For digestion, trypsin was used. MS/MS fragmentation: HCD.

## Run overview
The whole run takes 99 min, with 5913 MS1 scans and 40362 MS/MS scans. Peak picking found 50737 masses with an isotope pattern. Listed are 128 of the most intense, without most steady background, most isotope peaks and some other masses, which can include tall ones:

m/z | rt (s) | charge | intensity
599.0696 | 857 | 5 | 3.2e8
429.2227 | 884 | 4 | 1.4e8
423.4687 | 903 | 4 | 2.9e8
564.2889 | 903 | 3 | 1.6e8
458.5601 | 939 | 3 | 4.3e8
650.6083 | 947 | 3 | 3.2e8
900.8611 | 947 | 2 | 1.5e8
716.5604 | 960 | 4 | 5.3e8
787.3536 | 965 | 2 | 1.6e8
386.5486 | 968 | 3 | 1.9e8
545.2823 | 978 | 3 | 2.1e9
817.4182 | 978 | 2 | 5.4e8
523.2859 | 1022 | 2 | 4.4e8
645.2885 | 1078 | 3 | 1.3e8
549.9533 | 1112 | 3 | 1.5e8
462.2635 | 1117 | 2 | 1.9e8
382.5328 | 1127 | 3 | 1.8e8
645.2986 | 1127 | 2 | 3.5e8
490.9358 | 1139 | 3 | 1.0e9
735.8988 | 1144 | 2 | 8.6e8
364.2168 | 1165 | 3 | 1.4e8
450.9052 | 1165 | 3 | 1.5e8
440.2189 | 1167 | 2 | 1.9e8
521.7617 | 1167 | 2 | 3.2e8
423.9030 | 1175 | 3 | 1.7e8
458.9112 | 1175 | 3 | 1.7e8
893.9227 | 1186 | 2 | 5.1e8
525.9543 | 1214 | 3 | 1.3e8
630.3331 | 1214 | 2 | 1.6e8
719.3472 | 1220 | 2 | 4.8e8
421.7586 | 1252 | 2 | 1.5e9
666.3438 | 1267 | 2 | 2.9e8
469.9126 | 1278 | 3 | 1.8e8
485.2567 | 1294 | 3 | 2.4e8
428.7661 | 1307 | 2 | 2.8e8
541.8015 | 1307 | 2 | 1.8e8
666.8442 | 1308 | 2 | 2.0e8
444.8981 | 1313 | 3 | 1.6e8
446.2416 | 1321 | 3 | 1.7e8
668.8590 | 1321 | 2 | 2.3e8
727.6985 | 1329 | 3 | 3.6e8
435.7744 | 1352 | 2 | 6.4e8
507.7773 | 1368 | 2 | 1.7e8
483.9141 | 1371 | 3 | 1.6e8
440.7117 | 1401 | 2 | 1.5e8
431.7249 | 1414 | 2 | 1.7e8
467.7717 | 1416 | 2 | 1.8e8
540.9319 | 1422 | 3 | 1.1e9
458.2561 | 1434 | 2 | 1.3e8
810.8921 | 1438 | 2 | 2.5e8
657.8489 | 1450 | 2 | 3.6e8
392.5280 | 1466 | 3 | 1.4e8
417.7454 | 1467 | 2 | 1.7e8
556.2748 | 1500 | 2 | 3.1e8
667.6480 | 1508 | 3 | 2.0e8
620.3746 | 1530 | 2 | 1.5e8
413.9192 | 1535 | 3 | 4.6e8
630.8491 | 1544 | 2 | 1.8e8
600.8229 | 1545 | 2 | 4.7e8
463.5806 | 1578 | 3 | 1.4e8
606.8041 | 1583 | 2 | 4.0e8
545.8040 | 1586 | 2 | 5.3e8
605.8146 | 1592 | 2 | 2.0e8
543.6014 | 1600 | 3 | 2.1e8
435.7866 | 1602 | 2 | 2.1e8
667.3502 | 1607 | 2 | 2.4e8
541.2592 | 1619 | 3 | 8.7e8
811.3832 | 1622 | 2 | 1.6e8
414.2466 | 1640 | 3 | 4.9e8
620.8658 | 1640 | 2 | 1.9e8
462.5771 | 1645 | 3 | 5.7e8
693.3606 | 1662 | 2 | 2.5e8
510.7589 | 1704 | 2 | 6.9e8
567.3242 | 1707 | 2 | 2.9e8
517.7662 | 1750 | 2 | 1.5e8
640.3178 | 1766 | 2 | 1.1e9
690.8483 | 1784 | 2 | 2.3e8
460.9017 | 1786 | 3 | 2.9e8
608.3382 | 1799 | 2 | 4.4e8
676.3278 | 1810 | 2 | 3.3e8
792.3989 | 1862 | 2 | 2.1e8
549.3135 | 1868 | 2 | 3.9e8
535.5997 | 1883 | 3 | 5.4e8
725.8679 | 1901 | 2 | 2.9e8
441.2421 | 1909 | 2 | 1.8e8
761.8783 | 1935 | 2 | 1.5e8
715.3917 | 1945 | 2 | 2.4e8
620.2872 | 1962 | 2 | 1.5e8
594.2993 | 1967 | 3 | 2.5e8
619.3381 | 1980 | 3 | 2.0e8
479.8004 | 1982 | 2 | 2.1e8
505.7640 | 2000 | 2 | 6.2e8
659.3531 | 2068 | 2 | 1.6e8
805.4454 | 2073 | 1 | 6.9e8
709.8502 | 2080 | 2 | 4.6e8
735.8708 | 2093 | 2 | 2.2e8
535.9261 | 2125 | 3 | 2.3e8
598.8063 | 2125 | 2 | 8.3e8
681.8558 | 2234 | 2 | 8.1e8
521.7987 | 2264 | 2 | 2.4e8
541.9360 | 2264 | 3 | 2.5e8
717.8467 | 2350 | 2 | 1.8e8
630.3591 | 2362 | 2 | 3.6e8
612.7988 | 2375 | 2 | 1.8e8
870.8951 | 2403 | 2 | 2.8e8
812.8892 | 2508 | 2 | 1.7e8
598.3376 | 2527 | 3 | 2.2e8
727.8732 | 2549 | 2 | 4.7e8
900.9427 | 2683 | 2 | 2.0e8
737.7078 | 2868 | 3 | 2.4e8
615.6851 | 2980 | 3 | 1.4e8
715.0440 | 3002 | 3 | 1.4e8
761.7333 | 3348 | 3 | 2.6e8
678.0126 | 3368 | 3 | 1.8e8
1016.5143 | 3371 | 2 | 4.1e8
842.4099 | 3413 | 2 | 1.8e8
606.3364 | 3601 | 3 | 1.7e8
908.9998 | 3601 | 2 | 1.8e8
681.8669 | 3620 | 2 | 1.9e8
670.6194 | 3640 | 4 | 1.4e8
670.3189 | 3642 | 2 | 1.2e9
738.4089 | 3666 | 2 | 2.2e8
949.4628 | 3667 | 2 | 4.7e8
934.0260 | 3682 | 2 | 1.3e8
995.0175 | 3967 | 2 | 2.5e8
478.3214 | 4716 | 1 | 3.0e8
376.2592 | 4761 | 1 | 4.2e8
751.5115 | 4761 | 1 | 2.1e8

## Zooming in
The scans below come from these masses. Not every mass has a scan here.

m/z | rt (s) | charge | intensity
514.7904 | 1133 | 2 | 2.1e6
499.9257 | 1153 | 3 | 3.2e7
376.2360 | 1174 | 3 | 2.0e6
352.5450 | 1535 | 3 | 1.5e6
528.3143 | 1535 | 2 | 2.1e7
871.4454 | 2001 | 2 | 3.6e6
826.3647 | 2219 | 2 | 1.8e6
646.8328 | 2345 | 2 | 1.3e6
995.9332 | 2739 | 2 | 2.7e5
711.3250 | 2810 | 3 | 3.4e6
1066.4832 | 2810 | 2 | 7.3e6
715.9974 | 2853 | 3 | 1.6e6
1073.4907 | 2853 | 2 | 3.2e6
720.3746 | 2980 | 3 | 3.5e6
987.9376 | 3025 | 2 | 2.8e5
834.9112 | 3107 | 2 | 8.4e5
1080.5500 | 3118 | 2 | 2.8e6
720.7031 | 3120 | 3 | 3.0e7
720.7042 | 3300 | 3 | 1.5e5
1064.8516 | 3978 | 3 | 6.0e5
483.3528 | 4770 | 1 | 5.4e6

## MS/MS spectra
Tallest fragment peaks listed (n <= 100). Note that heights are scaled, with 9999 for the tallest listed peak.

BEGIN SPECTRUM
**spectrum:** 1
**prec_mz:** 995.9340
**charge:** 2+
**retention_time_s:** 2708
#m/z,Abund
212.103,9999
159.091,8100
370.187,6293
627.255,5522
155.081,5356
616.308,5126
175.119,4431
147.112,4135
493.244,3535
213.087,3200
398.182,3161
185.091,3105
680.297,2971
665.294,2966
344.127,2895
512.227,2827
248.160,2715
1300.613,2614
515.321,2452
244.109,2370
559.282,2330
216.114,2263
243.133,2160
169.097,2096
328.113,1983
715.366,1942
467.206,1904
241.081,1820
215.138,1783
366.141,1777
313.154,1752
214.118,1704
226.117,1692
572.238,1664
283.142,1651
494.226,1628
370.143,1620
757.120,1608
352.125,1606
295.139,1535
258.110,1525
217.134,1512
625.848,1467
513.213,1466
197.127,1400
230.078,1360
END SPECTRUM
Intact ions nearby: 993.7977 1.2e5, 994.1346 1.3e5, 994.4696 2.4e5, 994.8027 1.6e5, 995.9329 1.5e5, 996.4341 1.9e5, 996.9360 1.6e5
Proposed peptides:
- PGGWNDPDM(ox)LEVGNGGMTK - more likely than not, 75%
- PGGWNDPDMLEVGNGGM(ox)TK - less likely, 10%
The peaks do not settle the modification site.
Fragment matches for the leading candidate:
  212.103 b3+
  159.091 immonium W
  370.187 a4+
  627.255 b6+
  155.081 b2+
  147.112 y1+
  493.244 y5+
  398.182 b4+
  512.227 b5+
  248.160 y2+
  1300.613 y13-CH4SO+
  328.113 int(DPD)

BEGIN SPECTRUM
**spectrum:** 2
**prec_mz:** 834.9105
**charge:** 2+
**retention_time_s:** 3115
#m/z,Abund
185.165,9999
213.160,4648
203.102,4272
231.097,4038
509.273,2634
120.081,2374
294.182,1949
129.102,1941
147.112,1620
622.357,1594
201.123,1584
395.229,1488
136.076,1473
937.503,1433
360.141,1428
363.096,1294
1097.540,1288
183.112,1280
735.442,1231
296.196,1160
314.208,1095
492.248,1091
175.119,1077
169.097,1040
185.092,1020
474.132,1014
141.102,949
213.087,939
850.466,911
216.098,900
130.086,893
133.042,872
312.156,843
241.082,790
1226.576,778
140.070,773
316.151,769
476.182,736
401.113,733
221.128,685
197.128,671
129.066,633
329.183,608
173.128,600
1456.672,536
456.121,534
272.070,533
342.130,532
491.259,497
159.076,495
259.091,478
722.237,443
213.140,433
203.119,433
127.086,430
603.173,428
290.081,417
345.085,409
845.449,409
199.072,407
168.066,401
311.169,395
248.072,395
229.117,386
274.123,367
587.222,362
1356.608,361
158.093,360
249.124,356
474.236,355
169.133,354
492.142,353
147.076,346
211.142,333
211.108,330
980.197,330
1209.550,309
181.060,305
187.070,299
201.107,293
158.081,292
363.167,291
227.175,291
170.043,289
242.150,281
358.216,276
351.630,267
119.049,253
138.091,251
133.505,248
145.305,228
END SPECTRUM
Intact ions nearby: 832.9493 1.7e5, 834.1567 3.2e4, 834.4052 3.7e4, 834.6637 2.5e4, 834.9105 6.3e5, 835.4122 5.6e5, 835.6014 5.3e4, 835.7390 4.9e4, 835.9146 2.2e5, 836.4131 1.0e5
Proposed peptides:
- LVTEEC(cam)SDLLNTFK - almost certain, 99%
Fragment matches:
  185.165 a2+
  213.160 b2+
  203.102 int(TE-CO)
  231.097 int(TE)
  509.273 y4+
  120.081 immonium F
  294.182 y2+
  129.102 y1-H2O+
  147.112 y1+
  622.357 y5+
  201.123 int(VT)
  395.229 y3+
  937.503 y8+
  360.141 int(TEE)
  363.096 int(C(cam)SD)
  1097.540 y9+
  183.112 int(VT-H2O)
  735.442 y6+
  296.196 b3-H2O+
  314.208 b3+
  492.248 y4-NH3+
  213.087 int(TE-H2O)
  850.466 y7+
  216.098 int(NT)
  130.086 y1-NH3+
  133.042 immonium C(cam)
  241.082 int(EE-H2O)
  1226.576 y10+
  316.151 int(SDL)
  476.182 int(C(cam)SDL)
  221.128 int(TF-CO)
  329.183 int(LNT)
  173.128 int(VT-CO)
  1456.672 y12+
  272.070 int(EC(cam)-H2O)
  342.130 int(TEE-H2O)
  491.259 y4-H2O+
  259.091 int(EE)
  290.081 int(EC(cam))
  345.085 int(C(cam)SD-H2O)
  311.169 int(LNT-H2O)
  248.072 int(C(cam)S)
  229.117 int(DL)
  249.124 int(TF)
  492.142 int(EC(cam)SD)
  1209.550 y10-NH3+
  363.167 int(NTF)
  227.175 int(LL)

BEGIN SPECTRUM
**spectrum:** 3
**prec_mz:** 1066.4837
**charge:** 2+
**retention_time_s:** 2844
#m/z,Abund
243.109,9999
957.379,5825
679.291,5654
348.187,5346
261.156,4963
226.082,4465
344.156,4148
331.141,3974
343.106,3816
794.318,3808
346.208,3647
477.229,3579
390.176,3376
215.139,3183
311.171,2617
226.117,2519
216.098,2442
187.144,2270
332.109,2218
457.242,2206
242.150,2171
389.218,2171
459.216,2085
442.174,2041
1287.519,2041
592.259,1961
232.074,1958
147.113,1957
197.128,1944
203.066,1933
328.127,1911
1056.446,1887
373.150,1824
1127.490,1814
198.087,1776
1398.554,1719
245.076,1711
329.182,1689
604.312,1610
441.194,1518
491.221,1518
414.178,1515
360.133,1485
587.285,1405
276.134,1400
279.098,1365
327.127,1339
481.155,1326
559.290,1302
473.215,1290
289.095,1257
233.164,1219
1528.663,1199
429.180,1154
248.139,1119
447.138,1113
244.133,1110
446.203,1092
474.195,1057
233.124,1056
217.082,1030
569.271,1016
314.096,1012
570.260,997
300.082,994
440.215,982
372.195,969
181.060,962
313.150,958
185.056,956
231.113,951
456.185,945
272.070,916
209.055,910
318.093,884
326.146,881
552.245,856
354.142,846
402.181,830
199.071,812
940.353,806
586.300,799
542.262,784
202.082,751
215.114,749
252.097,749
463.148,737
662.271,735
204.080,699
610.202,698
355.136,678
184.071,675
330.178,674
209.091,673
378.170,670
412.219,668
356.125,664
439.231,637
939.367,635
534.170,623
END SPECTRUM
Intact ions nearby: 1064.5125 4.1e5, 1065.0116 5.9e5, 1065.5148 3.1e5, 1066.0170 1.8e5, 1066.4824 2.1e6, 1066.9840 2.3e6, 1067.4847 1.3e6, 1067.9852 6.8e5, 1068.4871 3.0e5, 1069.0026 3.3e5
Proposed peptides:
- LTNQFLQC(cam)AVYDSDESNK - almost certain, 99%
Fragment matches:
  957.379 y8+
  679.291 y6+
  348.187 y3+
  261.156 y2+
  344.156 int(TNQ)
  794.318 y7+
  477.229 y4+
  390.176 int(NQF)
  215.139 b2+
  311.171 b3-H2O+
  187.144 a2+
  332.109 int(SDE)
  457.242 b4+
  389.218 int(QFL)
  459.216 y4-H2O+
  1287.519 y11+
  592.259 y5+
  147.113 y1+
  197.128 b2-H2O+
  1056.446 y9+
  1127.490 y10+
  1398.554 y12-NH3+
  329.182 b3+
  604.312 b5+
  360.133 int(QC(cam)A)
  587.285 b5-NH3+
  481.155 int(YDSD)
  1528.663 y13+
  447.138 int(DSDE)
  244.133 y2-NH3+
  314.096 int(SDE-H2O)
  300.082 int(DSD-H2O)
  440.215 b4-NH3+
  318.093 int(DSD)
  326.146 int(TNQ-H2O)
  402.181 int(LQC(cam))
  940.353 y8-NH3+
  586.300 b5-H2O+
  662.271 y6-NH3+
  330.178 y3-H2O+
  378.170 int(VYD)
  439.231 b4-H2O+
  939.367 y8-H2O+

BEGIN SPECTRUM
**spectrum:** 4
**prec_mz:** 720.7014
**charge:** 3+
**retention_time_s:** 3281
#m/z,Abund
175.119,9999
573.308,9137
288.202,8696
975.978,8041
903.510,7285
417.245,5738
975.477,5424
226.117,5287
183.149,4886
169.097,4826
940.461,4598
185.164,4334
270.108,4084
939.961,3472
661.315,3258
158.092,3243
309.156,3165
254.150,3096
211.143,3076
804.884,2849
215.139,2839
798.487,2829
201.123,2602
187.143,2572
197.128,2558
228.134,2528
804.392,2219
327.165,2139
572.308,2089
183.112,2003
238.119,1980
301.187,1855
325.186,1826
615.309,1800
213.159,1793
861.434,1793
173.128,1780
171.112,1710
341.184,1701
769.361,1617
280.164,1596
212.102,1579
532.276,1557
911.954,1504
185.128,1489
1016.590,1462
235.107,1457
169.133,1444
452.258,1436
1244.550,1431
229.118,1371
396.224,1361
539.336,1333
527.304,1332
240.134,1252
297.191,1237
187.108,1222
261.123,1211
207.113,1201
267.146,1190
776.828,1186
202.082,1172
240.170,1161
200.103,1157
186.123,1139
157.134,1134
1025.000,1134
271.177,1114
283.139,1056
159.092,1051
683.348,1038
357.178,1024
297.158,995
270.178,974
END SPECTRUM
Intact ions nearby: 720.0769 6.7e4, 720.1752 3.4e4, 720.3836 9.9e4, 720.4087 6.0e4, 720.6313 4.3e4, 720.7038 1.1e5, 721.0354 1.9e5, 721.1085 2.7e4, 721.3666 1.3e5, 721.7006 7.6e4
Proposed peptides:
- LPAGTIAYLVNRDDEDELR - highly likely, 90%
Fragment matches:
  175.119 y1+
  288.202 y2+
  975.978 y17++ 13C
  417.245 y3+
  975.477 y17++
  226.117 int(PAG)
  183.149 a2+
  940.461 y16++ 13C
  939.961 y16++
  661.315 y5+
  158.092 y1-NH3+
  211.143 b2+
  804.392 y13++
  327.165 int(PAGT)
  532.276 y4+
  271.177 y2-NH3+

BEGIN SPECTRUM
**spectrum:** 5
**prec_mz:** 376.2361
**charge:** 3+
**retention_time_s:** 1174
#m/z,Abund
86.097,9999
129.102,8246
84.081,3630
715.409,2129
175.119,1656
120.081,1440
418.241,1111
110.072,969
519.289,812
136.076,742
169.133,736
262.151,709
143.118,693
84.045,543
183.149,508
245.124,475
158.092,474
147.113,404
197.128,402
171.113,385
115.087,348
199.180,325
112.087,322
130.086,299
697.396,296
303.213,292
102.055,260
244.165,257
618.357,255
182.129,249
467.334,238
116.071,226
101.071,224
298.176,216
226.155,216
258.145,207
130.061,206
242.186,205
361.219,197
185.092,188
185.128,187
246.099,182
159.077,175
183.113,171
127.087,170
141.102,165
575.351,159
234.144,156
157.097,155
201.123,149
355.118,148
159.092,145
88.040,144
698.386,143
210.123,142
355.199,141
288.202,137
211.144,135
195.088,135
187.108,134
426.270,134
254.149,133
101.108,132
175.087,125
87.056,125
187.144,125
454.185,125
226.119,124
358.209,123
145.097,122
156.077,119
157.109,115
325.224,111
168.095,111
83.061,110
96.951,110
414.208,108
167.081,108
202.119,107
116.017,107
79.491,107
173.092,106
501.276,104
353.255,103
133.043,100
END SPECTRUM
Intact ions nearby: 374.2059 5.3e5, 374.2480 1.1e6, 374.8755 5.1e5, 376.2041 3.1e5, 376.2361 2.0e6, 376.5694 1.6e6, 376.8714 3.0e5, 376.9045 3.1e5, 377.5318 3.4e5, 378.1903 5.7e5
Proposed peptides:
- LGLKPVTGVSR - almost certain, 99%
Fragment matches:
  86.097 immonium L/I
  129.102 int(GV-CO)
  84.081 immonium K-NH3
  715.409 y7+
  175.119 y1+
  418.241 y4+
  519.289 y5+
  169.133 int(PV-CO)
  262.151 y2+
  143.118 a2+
  245.124 y2-NH3+
  158.092 y1-NH3+
  197.128 int(PV)
  171.113 b2+
  112.087 immonium R-NH3
  697.396 y7-H2O+
  618.357 y6+
  298.176 int(PVT)
  226.155 int(KP)
  258.145 int(VTG)
  242.186 int(LK)
  361.219 y3+
  159.077 int(TG)
  183.113 int(VT-H2O)
  157.097 int(GV)
  201.123 int(VT)
  698.386 y7-NH3+
  355.199 int(PVTG)
  187.108 int(VS)
  426.270 int(KPVT)
  101.108 immonium K
  358.209 y7++
  157.109 y1-H2O+
  325.224 int(KPV)
  501.276 y5-H2O+

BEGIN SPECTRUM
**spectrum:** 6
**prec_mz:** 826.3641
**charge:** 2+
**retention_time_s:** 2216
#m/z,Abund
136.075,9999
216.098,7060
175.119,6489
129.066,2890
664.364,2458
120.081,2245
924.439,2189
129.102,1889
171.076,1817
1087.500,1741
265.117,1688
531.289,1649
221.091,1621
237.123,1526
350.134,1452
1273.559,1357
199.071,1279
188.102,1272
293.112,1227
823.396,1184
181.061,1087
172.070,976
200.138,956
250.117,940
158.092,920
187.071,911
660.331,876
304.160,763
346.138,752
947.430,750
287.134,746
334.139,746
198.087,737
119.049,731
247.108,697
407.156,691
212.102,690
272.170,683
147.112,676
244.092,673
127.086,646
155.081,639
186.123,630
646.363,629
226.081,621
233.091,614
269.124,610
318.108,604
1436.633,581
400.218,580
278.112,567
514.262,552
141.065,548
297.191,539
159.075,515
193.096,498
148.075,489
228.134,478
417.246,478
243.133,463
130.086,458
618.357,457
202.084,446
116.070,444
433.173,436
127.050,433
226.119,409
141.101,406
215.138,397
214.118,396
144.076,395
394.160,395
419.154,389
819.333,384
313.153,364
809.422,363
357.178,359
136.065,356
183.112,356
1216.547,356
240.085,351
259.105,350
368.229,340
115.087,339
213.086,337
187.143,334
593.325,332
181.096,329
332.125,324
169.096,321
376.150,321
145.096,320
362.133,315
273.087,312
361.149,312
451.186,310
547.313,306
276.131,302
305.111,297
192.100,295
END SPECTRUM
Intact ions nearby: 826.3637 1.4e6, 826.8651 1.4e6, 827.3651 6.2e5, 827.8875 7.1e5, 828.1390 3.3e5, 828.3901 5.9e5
Proposed peptides:
- TNYGEYTYENLER - almost certain, 99%
Fragment matches:
  136.075 immonium Y
  216.098 b2+
  175.119 y1+
  924.439 y7+
  1087.500 y8+
  265.117 int(YT)
  531.289 y4+
  221.091 int(YG)
  237.123 int(YT-CO)
  350.134 int(YGE)
  1273.559 y10+
  199.071 b2-NH3+
  188.102 a2+
  293.112 int(EY)
  823.396 y6+
  200.138 int(NL-CO)
  250.117 int(NY-CO)
  158.092 y1-NH3+
  187.071 int(GE)
  660.331 y5+
  304.160 y2+
  287.134 y2-NH3+
  198.087 b2-H2O+
  247.108 int(YT-H2O)
  407.156 int(YEN)
  244.092 int(EN)
  226.081 int(EN-H2O)
  1436.633 y11+
  400.218 y3-NH3+
  278.112 int(NY)
  514.262 y4-NH3+
  159.075 int(GE-CO)
  193.096 int(YG-CO)
  228.134 int(NL)
  417.246 y3+
  243.133 int(LE)
  215.138 int(LE-CO)
  394.160 int(EYT)
  419.154 b4-NH3+
  357.178 int(ENL)
  1216.547 y9+
  332.125 int(YGE-H2O)
  376.150 int(EYT-H2O)
  362.133 b3-NH3+
  361.149 b3-H2O+

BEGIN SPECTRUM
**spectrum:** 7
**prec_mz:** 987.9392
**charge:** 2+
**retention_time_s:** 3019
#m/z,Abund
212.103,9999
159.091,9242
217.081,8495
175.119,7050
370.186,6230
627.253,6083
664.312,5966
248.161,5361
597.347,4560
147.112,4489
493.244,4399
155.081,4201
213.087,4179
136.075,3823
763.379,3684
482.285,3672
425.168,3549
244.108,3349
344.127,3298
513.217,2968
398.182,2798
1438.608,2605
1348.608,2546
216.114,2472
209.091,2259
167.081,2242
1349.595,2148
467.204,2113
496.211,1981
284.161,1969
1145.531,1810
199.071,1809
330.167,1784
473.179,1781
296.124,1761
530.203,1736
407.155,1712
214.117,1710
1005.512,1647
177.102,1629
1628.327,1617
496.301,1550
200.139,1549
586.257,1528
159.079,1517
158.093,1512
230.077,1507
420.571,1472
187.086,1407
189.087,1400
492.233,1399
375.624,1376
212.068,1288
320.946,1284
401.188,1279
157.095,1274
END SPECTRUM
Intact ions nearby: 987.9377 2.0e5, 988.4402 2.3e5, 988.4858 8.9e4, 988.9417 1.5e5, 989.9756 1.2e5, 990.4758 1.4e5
Proposed peptides:
- PGGWNDPDMLEVGNGGMTK - almost certain, 99%
Fragment matches:
  212.103 b3+
  159.091 immonium W
  370.186 a4+
  627.253 b6+
  664.312 y7+
  248.161 y2+
  147.112 y1+
  493.244 y5+
  155.081 b2+
  763.379 y8+
  344.127 int(PDM)
  398.182 b4+
  1348.608 y13+
  473.179 int(GWND)
  1005.512 y10+
  586.257 int(PDMLE)

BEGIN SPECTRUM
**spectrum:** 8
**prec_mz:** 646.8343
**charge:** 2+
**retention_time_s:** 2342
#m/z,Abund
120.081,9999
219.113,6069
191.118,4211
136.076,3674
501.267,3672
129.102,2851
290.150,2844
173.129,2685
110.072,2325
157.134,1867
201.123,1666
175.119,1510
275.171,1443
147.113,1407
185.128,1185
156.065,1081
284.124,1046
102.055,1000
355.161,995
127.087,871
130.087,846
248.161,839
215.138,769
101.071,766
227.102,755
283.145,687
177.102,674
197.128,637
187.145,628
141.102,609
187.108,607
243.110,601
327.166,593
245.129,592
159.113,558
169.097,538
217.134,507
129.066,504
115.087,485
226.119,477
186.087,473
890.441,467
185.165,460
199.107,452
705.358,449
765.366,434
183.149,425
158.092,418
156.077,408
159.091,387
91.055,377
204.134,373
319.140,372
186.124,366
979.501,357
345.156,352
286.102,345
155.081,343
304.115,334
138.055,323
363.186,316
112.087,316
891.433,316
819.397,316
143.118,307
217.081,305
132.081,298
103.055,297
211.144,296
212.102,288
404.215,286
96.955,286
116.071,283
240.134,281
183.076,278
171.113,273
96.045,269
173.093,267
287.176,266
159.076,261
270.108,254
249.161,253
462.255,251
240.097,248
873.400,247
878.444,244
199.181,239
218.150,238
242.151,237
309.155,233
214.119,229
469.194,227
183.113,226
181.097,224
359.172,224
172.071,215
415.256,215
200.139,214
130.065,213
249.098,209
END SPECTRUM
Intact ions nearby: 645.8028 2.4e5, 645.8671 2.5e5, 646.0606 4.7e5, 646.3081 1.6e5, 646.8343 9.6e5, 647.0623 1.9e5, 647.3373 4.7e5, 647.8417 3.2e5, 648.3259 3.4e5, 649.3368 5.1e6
Proposed peptides:
- AFAIANGFPEGAK - almost certain, 99%
Fragment matches:
  120.081 immonium F
  219.113 b2+
  191.118 a2+
  501.267 y5+
  129.102 y1-H2O+
  290.150 b3+
  157.134 int(AI-CO)
  201.123 y2-NH3+
  275.171 y3+
  147.113 y1+
  185.128 int(AI)
  284.124 int(PEG)
  102.055 immonium E
  355.161 int(PEGA)
  130.087 y1-NH3+
  101.071 int(GA-CO)
  227.102 int(PE)
  243.110 int(ANG)
  245.129 int(FP)
  217.134 int(FP-CO)
  129.066 int(GA)
  186.087 int(AN)
  890.441 y9+
  199.107 int(PE-CO)
  705.358 y7+
  158.092 int(AN-CO)
  319.140 int(NGF)
  819.397 y8+
  404.215 y4+
  218.150 y2+
  172.071 int(NG)
  200.139 y2-H2O+

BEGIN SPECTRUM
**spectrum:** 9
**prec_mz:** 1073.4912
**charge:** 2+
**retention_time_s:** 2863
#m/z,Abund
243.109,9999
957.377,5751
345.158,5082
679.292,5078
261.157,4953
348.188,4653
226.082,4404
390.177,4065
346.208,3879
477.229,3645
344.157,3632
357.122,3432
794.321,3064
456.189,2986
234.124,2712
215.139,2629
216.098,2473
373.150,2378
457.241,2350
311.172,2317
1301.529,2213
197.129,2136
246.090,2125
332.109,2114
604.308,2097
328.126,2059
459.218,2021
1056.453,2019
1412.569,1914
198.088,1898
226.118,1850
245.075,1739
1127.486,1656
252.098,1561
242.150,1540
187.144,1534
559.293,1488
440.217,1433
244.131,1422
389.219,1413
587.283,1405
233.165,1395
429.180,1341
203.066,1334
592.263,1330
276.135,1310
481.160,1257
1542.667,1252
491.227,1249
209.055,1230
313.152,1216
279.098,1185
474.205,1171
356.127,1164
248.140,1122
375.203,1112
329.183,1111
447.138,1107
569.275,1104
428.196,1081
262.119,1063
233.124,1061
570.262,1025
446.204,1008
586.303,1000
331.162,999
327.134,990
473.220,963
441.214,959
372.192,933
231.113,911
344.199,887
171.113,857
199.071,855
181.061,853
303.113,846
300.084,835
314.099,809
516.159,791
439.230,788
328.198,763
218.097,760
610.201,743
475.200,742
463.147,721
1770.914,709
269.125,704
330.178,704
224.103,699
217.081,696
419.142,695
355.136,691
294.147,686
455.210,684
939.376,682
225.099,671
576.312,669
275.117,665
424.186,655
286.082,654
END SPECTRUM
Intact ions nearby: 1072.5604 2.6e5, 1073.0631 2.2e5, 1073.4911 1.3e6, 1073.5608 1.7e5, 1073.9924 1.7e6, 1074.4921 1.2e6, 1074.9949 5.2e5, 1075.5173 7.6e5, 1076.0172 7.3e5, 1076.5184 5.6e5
Against scan 3, the neutral mass is about 14.01 Da heavier. Recurring here: scan 3's y3+, y4+, y5+, y6+, y7+, y8+, y9+ and y10+. Moved by the same mass: scan 3's y11+ to 1301.529, y13+ to 1542.667.
Proposed peptides:
- LTNQFLQC(pam)AVYDSDESNK - highly likely, 90%
Fragment matches:
  957.377 y8+
  345.158 int(C(pam)AV)
  679.292 y6+
  261.157 y2+
  348.188 y3+
  390.177 int(NQF)
  477.229 y4+
  344.157 int(TNQ)
  794.321 y7+
  215.139 b2+
  457.241 b4+
  311.172 b3-H2O+
  1301.529 y11+
  197.129 b2-H2O+
  332.109 int(SDE)
  604.308 b5+
  459.218 y4-H2O+
  1056.453 y9+
  1412.569 y12-NH3+
  1127.486 y10+
  187.144 a2+
  440.217 b4-NH3+
  244.131 y2-NH3+
  389.219 int(QFL)
  587.283 b5-NH3+
  592.263 y5+
  481.160 int(YDSD)
  1542.667 y13+
  491.227 int(TNQF)
  329.183 b3+
  447.138 int(DSDE)
  586.303 b5-H2O+
  331.162 y3-NH3+
  473.220 int(QC(pam)AV)
  314.099 int(SDE-H2O)
  439.230 b4-H2O+
  330.178 y3-H2O+
  419.142 int(SDES)
  939.376 y8-H2O+
  576.312 a5+

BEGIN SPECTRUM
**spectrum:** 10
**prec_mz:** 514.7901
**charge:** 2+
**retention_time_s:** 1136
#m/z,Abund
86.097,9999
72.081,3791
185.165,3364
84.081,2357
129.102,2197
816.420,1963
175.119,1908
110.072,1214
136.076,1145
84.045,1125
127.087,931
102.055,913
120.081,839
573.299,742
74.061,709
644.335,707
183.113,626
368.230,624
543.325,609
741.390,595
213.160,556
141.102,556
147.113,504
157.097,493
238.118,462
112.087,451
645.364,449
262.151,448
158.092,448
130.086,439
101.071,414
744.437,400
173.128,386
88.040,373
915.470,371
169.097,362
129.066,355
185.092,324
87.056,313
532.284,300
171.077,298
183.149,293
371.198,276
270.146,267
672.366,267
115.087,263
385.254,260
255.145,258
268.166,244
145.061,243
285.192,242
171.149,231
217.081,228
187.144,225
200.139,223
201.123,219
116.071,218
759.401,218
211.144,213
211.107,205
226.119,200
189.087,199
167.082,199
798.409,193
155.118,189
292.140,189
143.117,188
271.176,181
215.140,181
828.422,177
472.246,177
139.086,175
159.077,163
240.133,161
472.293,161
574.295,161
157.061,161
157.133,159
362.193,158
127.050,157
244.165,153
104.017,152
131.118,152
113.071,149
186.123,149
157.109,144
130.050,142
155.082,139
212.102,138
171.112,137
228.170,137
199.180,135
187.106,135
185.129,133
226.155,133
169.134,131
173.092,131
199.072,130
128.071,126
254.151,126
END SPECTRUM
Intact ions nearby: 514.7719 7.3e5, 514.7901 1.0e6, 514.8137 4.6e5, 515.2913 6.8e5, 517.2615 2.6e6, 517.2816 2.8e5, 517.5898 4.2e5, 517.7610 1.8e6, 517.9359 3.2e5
Proposed peptides:
- LVGSEASPIR - almost certain, 99%
Fragment matches:
  86.097 immonium L/I
  72.081 immonium V
  185.165 a2+
  129.102 int(VG-CO)
  816.420 y8+
  175.119 y1+
  84.045 immonium E-H2O
  102.055 immonium E
  368.230 y3-NH3+
  543.325 y5+
  213.160 b2+
  157.097 int(VG)
  112.087 immonium R-NH3
  158.092 y1-NH3+
  185.092 int(SP)
  183.149 int(PI-CO)
  371.198 y7-H2O++
  672.366 y6+
  385.254 y3+
  145.061 int(GS)
  217.081 int(SE)
  759.401 y7+
  211.144 int(PI)
  189.087 int(SE-CO)
  167.082 int(SP-H2O)
  798.409 y8-H2O+
  271.176 y2-NH3+
  159.077 int(AS)
  472.293 y4+
  127.050 int(GS-H2O)
  157.109 y1-H2O+
  199.072 int(SE-H2O)

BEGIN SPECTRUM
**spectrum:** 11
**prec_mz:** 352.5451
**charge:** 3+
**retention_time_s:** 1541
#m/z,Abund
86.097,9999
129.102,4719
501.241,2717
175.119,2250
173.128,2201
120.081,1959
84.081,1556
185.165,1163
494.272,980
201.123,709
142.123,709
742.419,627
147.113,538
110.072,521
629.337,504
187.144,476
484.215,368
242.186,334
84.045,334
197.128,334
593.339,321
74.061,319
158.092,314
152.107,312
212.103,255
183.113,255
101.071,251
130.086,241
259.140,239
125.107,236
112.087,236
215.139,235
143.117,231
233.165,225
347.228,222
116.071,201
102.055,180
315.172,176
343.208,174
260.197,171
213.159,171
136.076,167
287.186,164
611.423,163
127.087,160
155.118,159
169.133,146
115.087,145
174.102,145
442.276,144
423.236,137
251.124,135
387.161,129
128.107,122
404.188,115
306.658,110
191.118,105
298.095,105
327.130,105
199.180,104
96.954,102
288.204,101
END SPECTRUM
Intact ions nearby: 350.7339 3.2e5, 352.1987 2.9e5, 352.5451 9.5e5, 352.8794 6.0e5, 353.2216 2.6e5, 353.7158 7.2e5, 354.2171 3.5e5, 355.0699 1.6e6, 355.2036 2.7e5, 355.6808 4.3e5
Proposed peptides:
- LTVLKPNDR - almost certain, 99%
Fragment matches:
  86.097 immonium L/I
  501.241 y4+
  175.119 y1+
  173.128 int(TV-CO)
  84.081 immonium K-NH3
  185.165 int(VL-CO)
  201.123 int(TV)
  742.419 y6+
  629.337 y5+
  187.144 a2+
  484.215 y4-NH3+
  242.186 int(LK)
  197.128 b2-H2O+
  74.061 immonium T
  158.092 y1-NH3+
  212.103 int(PN)
  183.113 int(TV-H2O)
  112.087 immonium R-NH3
  215.139 b2+
  315.172 y5++
  213.159 int(VL)
  251.124 y4++
  387.161 y3-NH3+
  404.188 y3+
  306.658 y5-NH3++
  327.130 int(PND)

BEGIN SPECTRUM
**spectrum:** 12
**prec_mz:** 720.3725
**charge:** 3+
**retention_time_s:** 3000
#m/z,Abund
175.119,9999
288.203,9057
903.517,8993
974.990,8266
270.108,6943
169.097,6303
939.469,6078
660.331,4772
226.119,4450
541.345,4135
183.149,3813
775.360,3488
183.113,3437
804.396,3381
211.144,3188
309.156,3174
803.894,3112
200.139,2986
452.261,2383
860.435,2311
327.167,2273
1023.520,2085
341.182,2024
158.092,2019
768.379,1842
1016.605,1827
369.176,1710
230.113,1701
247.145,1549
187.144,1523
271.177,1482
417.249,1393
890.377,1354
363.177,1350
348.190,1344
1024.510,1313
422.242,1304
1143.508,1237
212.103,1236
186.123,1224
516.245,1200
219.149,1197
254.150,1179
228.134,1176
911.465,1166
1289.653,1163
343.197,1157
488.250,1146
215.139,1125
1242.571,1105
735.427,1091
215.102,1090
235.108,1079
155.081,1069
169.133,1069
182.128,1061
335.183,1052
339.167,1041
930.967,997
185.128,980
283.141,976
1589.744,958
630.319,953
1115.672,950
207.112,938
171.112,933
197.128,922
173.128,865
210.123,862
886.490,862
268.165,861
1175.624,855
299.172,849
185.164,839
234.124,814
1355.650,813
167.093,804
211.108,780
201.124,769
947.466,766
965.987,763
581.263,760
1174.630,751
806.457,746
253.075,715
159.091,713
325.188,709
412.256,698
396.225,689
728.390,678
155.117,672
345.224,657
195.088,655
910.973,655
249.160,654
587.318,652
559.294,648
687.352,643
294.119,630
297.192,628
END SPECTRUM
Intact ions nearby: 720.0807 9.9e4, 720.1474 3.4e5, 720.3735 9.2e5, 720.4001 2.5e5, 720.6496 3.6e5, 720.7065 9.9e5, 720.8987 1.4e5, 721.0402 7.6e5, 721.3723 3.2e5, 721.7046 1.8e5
Proposed peptides:
- LPAGTIAYLVNRDDNEELR - almost certain, 99%
Fragment matches:
  175.119 y1+
  288.203 y2+
  974.990 y17++
  939.469 y16++
  660.331 y5+
  226.119 int(PAG)
  183.149 a2+
  775.360 y6+
  804.396 y13++ 13C
  211.144 b2+
  803.894 y13++
  860.435 y14++
  327.167 int(PAGT)
  1023.520 y18++
  158.092 y1-NH3+
  768.379 y12++
  230.113 int(AGT)
  271.177 y2-NH3+
  417.249 y3+
  890.377 y7+
  348.190 int(IAY)
  422.242 b5-H2O+
  1143.508 y9-NH3+
  212.103 int(AGT-H2O)
  343.197 int(AGTI)
  1242.571 y10-NH3+
  930.967 y16-NH3++
  1589.744 y13-NH3+
  1355.650 y11-NH3+
  965.987 y17-H2O++
  910.973 y15++

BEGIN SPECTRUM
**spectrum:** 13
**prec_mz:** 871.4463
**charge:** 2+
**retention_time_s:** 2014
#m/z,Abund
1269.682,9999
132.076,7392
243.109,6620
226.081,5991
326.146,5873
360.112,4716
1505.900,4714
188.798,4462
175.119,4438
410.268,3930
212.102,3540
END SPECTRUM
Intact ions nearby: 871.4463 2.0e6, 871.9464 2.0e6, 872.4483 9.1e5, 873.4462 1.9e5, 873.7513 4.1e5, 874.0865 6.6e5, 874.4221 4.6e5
Proposed peptides:
- NQTEPGGLGAIAQSAATR - about even, 60%
Fragment matches:
  1269.682 y14+
  243.109 b2+
  226.081 b2-NH3+
  326.146 b3-H2O+
  175.119 y1+
  212.102 int(PGG)

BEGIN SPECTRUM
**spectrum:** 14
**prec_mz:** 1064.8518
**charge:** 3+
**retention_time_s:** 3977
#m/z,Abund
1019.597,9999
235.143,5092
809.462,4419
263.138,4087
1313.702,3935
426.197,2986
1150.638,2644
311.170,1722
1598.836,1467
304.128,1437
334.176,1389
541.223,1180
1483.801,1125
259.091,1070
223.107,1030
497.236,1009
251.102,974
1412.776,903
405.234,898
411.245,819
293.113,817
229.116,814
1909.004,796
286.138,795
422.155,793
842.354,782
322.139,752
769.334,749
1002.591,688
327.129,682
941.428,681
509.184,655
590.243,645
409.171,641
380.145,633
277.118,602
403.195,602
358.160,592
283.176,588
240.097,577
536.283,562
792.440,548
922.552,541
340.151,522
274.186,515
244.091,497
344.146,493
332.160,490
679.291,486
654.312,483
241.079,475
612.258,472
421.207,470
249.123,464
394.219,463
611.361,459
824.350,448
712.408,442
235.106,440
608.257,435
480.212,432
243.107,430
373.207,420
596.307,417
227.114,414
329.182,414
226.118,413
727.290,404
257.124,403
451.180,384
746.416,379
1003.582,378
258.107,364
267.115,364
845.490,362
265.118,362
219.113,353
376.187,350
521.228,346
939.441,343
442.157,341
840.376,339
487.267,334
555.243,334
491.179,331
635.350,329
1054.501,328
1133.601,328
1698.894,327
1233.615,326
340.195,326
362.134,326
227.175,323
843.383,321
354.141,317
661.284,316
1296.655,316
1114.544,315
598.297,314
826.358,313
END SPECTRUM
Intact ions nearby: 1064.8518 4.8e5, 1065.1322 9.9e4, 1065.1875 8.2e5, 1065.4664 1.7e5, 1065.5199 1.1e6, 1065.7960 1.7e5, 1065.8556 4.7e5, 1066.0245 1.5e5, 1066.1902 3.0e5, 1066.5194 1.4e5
Proposed peptides:
- VYASYEEVLDDPNVDAVYMPLPTSLHVR - almost certain, 99%
Fragment matches:
  1019.597 y9+
  235.143 a2+
  809.462 y7+
  263.138 b2+
  1313.702 y11+
  426.197 int(DPNV)
  1150.638 y10+
  311.170 int(PNV)
  1598.836 y14+
  304.128 int(YAS-H2O)
  334.176 b3+
  1483.801 y13+
  259.091 int(EE)
  223.107 int(SY-CO)
  497.236 int(PNVDA)
  251.102 int(SY)
  1412.776 y12+
  405.234 y7++
  411.245 y3+
  293.113 int(YE)
  229.116 int(EV)
  1909.004 y17+
  286.138 int(VDA)
  422.155 int(YEE)
  842.354 b7+
  322.139 int(YAS)
  327.129 int(DPN)
  941.428 b8+
  509.184 int(SYEE)
  380.145 int(SYE)
  403.195 b4-H2O+
  358.160 int(EEV)
  536.283 int(PTSLH)
  792.440 y7-NH3+
  922.552 y8+
  340.151 int(EEV-H2O)
  274.186 y2+
  344.146 int(LDD)
  241.079 int(EE-H2O)
  421.207 b4+
  394.219 y3-NH3+
  611.361 y5+
  824.350 b7-H2O+
  712.408 y6+
  235.106 int(YA)
  451.180 int(ASYE)
  265.118 int(YE-CO)
  442.157 int(DDPN)
  635.350 int(PTSLHV)
  1054.501 b9+
  362.134 int(SYE-H2O)

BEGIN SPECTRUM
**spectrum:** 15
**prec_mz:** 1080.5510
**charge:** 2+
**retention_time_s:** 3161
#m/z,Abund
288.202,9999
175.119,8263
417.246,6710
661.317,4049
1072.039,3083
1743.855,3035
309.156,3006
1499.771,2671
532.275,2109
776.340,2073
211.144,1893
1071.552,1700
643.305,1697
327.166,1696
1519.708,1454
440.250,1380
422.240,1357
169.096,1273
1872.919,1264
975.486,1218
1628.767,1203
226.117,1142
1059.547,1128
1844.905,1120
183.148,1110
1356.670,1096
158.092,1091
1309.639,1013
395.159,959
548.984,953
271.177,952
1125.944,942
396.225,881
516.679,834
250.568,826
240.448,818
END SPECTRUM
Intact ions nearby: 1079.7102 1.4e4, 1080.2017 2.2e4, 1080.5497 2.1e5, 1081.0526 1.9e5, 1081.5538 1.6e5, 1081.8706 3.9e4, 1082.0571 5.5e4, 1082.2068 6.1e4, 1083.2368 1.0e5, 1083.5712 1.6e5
The same neutral mass as scan 4, at another charge, but 2 min earlier. Shared peaks include scan 4's b2+, y1+, y2+, y3+, y4+, y5+ and y17++.
Proposed peptides:
- LPAGTIAYLVNRDDEDELR - highly likely, 90%
Fragment matches:
  288.202 y2+
  175.119 y1+
  417.246 y3+
  661.317 y5+
  1072.039 parent-NH3++
  1743.855 b16+
  1499.771 b14+
  532.275 y4+
  776.340 y6+
  211.144 b2+
  1071.552 parent-H2O++
  643.305 y5-H2O+
  327.166 int(PAGT)
  1519.708 y12-NH3+
  440.250 b5+
  422.240 b5-H2O+
  169.096 int(PA)
  1872.919 b17+
  975.486 y17++
  226.117 int(PAG)
  1844.905 a17+
  183.148 a2+
  158.092 y1-NH3+
  271.177 y2-NH3+

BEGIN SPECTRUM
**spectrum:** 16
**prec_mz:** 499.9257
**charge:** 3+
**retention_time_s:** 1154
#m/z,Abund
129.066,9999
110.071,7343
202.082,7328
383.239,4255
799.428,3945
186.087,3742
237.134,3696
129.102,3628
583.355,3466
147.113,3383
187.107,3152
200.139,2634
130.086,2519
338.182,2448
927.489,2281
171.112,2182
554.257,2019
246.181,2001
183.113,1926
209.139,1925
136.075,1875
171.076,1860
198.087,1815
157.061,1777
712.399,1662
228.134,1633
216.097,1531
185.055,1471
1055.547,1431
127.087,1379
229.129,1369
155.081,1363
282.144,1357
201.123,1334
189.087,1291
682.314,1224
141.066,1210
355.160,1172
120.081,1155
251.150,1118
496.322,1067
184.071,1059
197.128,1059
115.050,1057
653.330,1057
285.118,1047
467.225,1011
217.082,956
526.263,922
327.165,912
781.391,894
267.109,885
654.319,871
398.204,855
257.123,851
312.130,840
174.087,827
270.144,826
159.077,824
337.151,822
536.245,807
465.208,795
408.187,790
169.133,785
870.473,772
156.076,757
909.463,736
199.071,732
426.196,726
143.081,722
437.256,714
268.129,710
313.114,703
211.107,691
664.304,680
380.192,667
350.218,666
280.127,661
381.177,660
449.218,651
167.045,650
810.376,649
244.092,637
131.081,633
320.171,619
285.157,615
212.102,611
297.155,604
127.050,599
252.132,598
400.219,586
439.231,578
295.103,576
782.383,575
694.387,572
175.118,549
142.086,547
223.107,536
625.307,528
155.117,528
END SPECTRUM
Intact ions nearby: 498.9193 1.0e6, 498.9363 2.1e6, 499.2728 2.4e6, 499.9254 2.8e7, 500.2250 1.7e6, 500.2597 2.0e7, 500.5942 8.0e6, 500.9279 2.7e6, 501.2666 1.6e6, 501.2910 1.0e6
Proposed peptides:
- GASNLGAGASESLHVK - almost certain, 99%
Fragment matches:
  129.066 b2+
  110.071 immonium H
  383.239 y3+
  799.428 y7+
  186.087 int(GAG)
  129.102 y1-H2O+
  583.355 y5+
  147.113 y1+
  130.086 y1-NH3+
  338.182 int(SLH)
  927.489 y9+
  554.257 b7-NH3+
  246.181 y2+
  198.087 b3-H2O+
  712.399 y6+
  216.097 b3+
  1055.547 y11+
  682.314 b9-NH3+
  496.322 y4+
  467.225 int(ESLH)
  257.123 int(GAGA)
  312.130 b4-H2O+
  870.473 y8+
  426.196 b5-NH3+
  313.114 b4-NH3+
  350.218 int(LHV)
  320.171 int(SLH-H2O)
  285.157 int(NLG)
  400.219 y7++
  694.387 y6-H2O+

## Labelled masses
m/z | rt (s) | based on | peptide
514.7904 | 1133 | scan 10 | LVGSEASPIR
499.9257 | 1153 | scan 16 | GASNLGAGASESLHVK
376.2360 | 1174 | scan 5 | LGLKPVTGVSR
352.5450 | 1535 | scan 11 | LTVLKPNDR
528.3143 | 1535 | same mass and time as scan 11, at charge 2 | LTVLKPNDR
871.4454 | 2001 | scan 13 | NQTEPGGLGAIAQSAATR (uncertain)
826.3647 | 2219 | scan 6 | TNYGEYTYENLER
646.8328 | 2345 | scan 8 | AFAIANGFPEGAK
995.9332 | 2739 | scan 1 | PGGWNDPDM(ox)LEVGNGGMTK (site uncertain)
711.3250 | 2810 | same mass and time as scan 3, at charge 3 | LTNQFLQC(cam)AVYDSDESNK
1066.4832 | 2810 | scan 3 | LTNQFLQC(cam)AVYDSDESNK
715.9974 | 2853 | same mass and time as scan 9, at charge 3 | LTNQFLQC(pam)AVYDSDESNK
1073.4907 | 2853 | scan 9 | LTNQFLQC(pam)AVYDSDESNK
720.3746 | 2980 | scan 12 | LPAGTIAYLVNRDDNEELR
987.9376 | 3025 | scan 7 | PGGWNDPDMLEVGNGGMTK
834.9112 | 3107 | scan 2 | LVTEEC(cam)SDLLNTFK
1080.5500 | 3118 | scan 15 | LPAGTIAYLVNRDDEDELR
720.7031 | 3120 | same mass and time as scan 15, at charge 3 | LPAGTIAYLVNRDDEDELR
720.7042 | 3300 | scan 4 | LPAGTIAYLVNRDDEDELR
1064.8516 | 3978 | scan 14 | VYASYEEVLDDPNVDAVYMPLPTSLHVR
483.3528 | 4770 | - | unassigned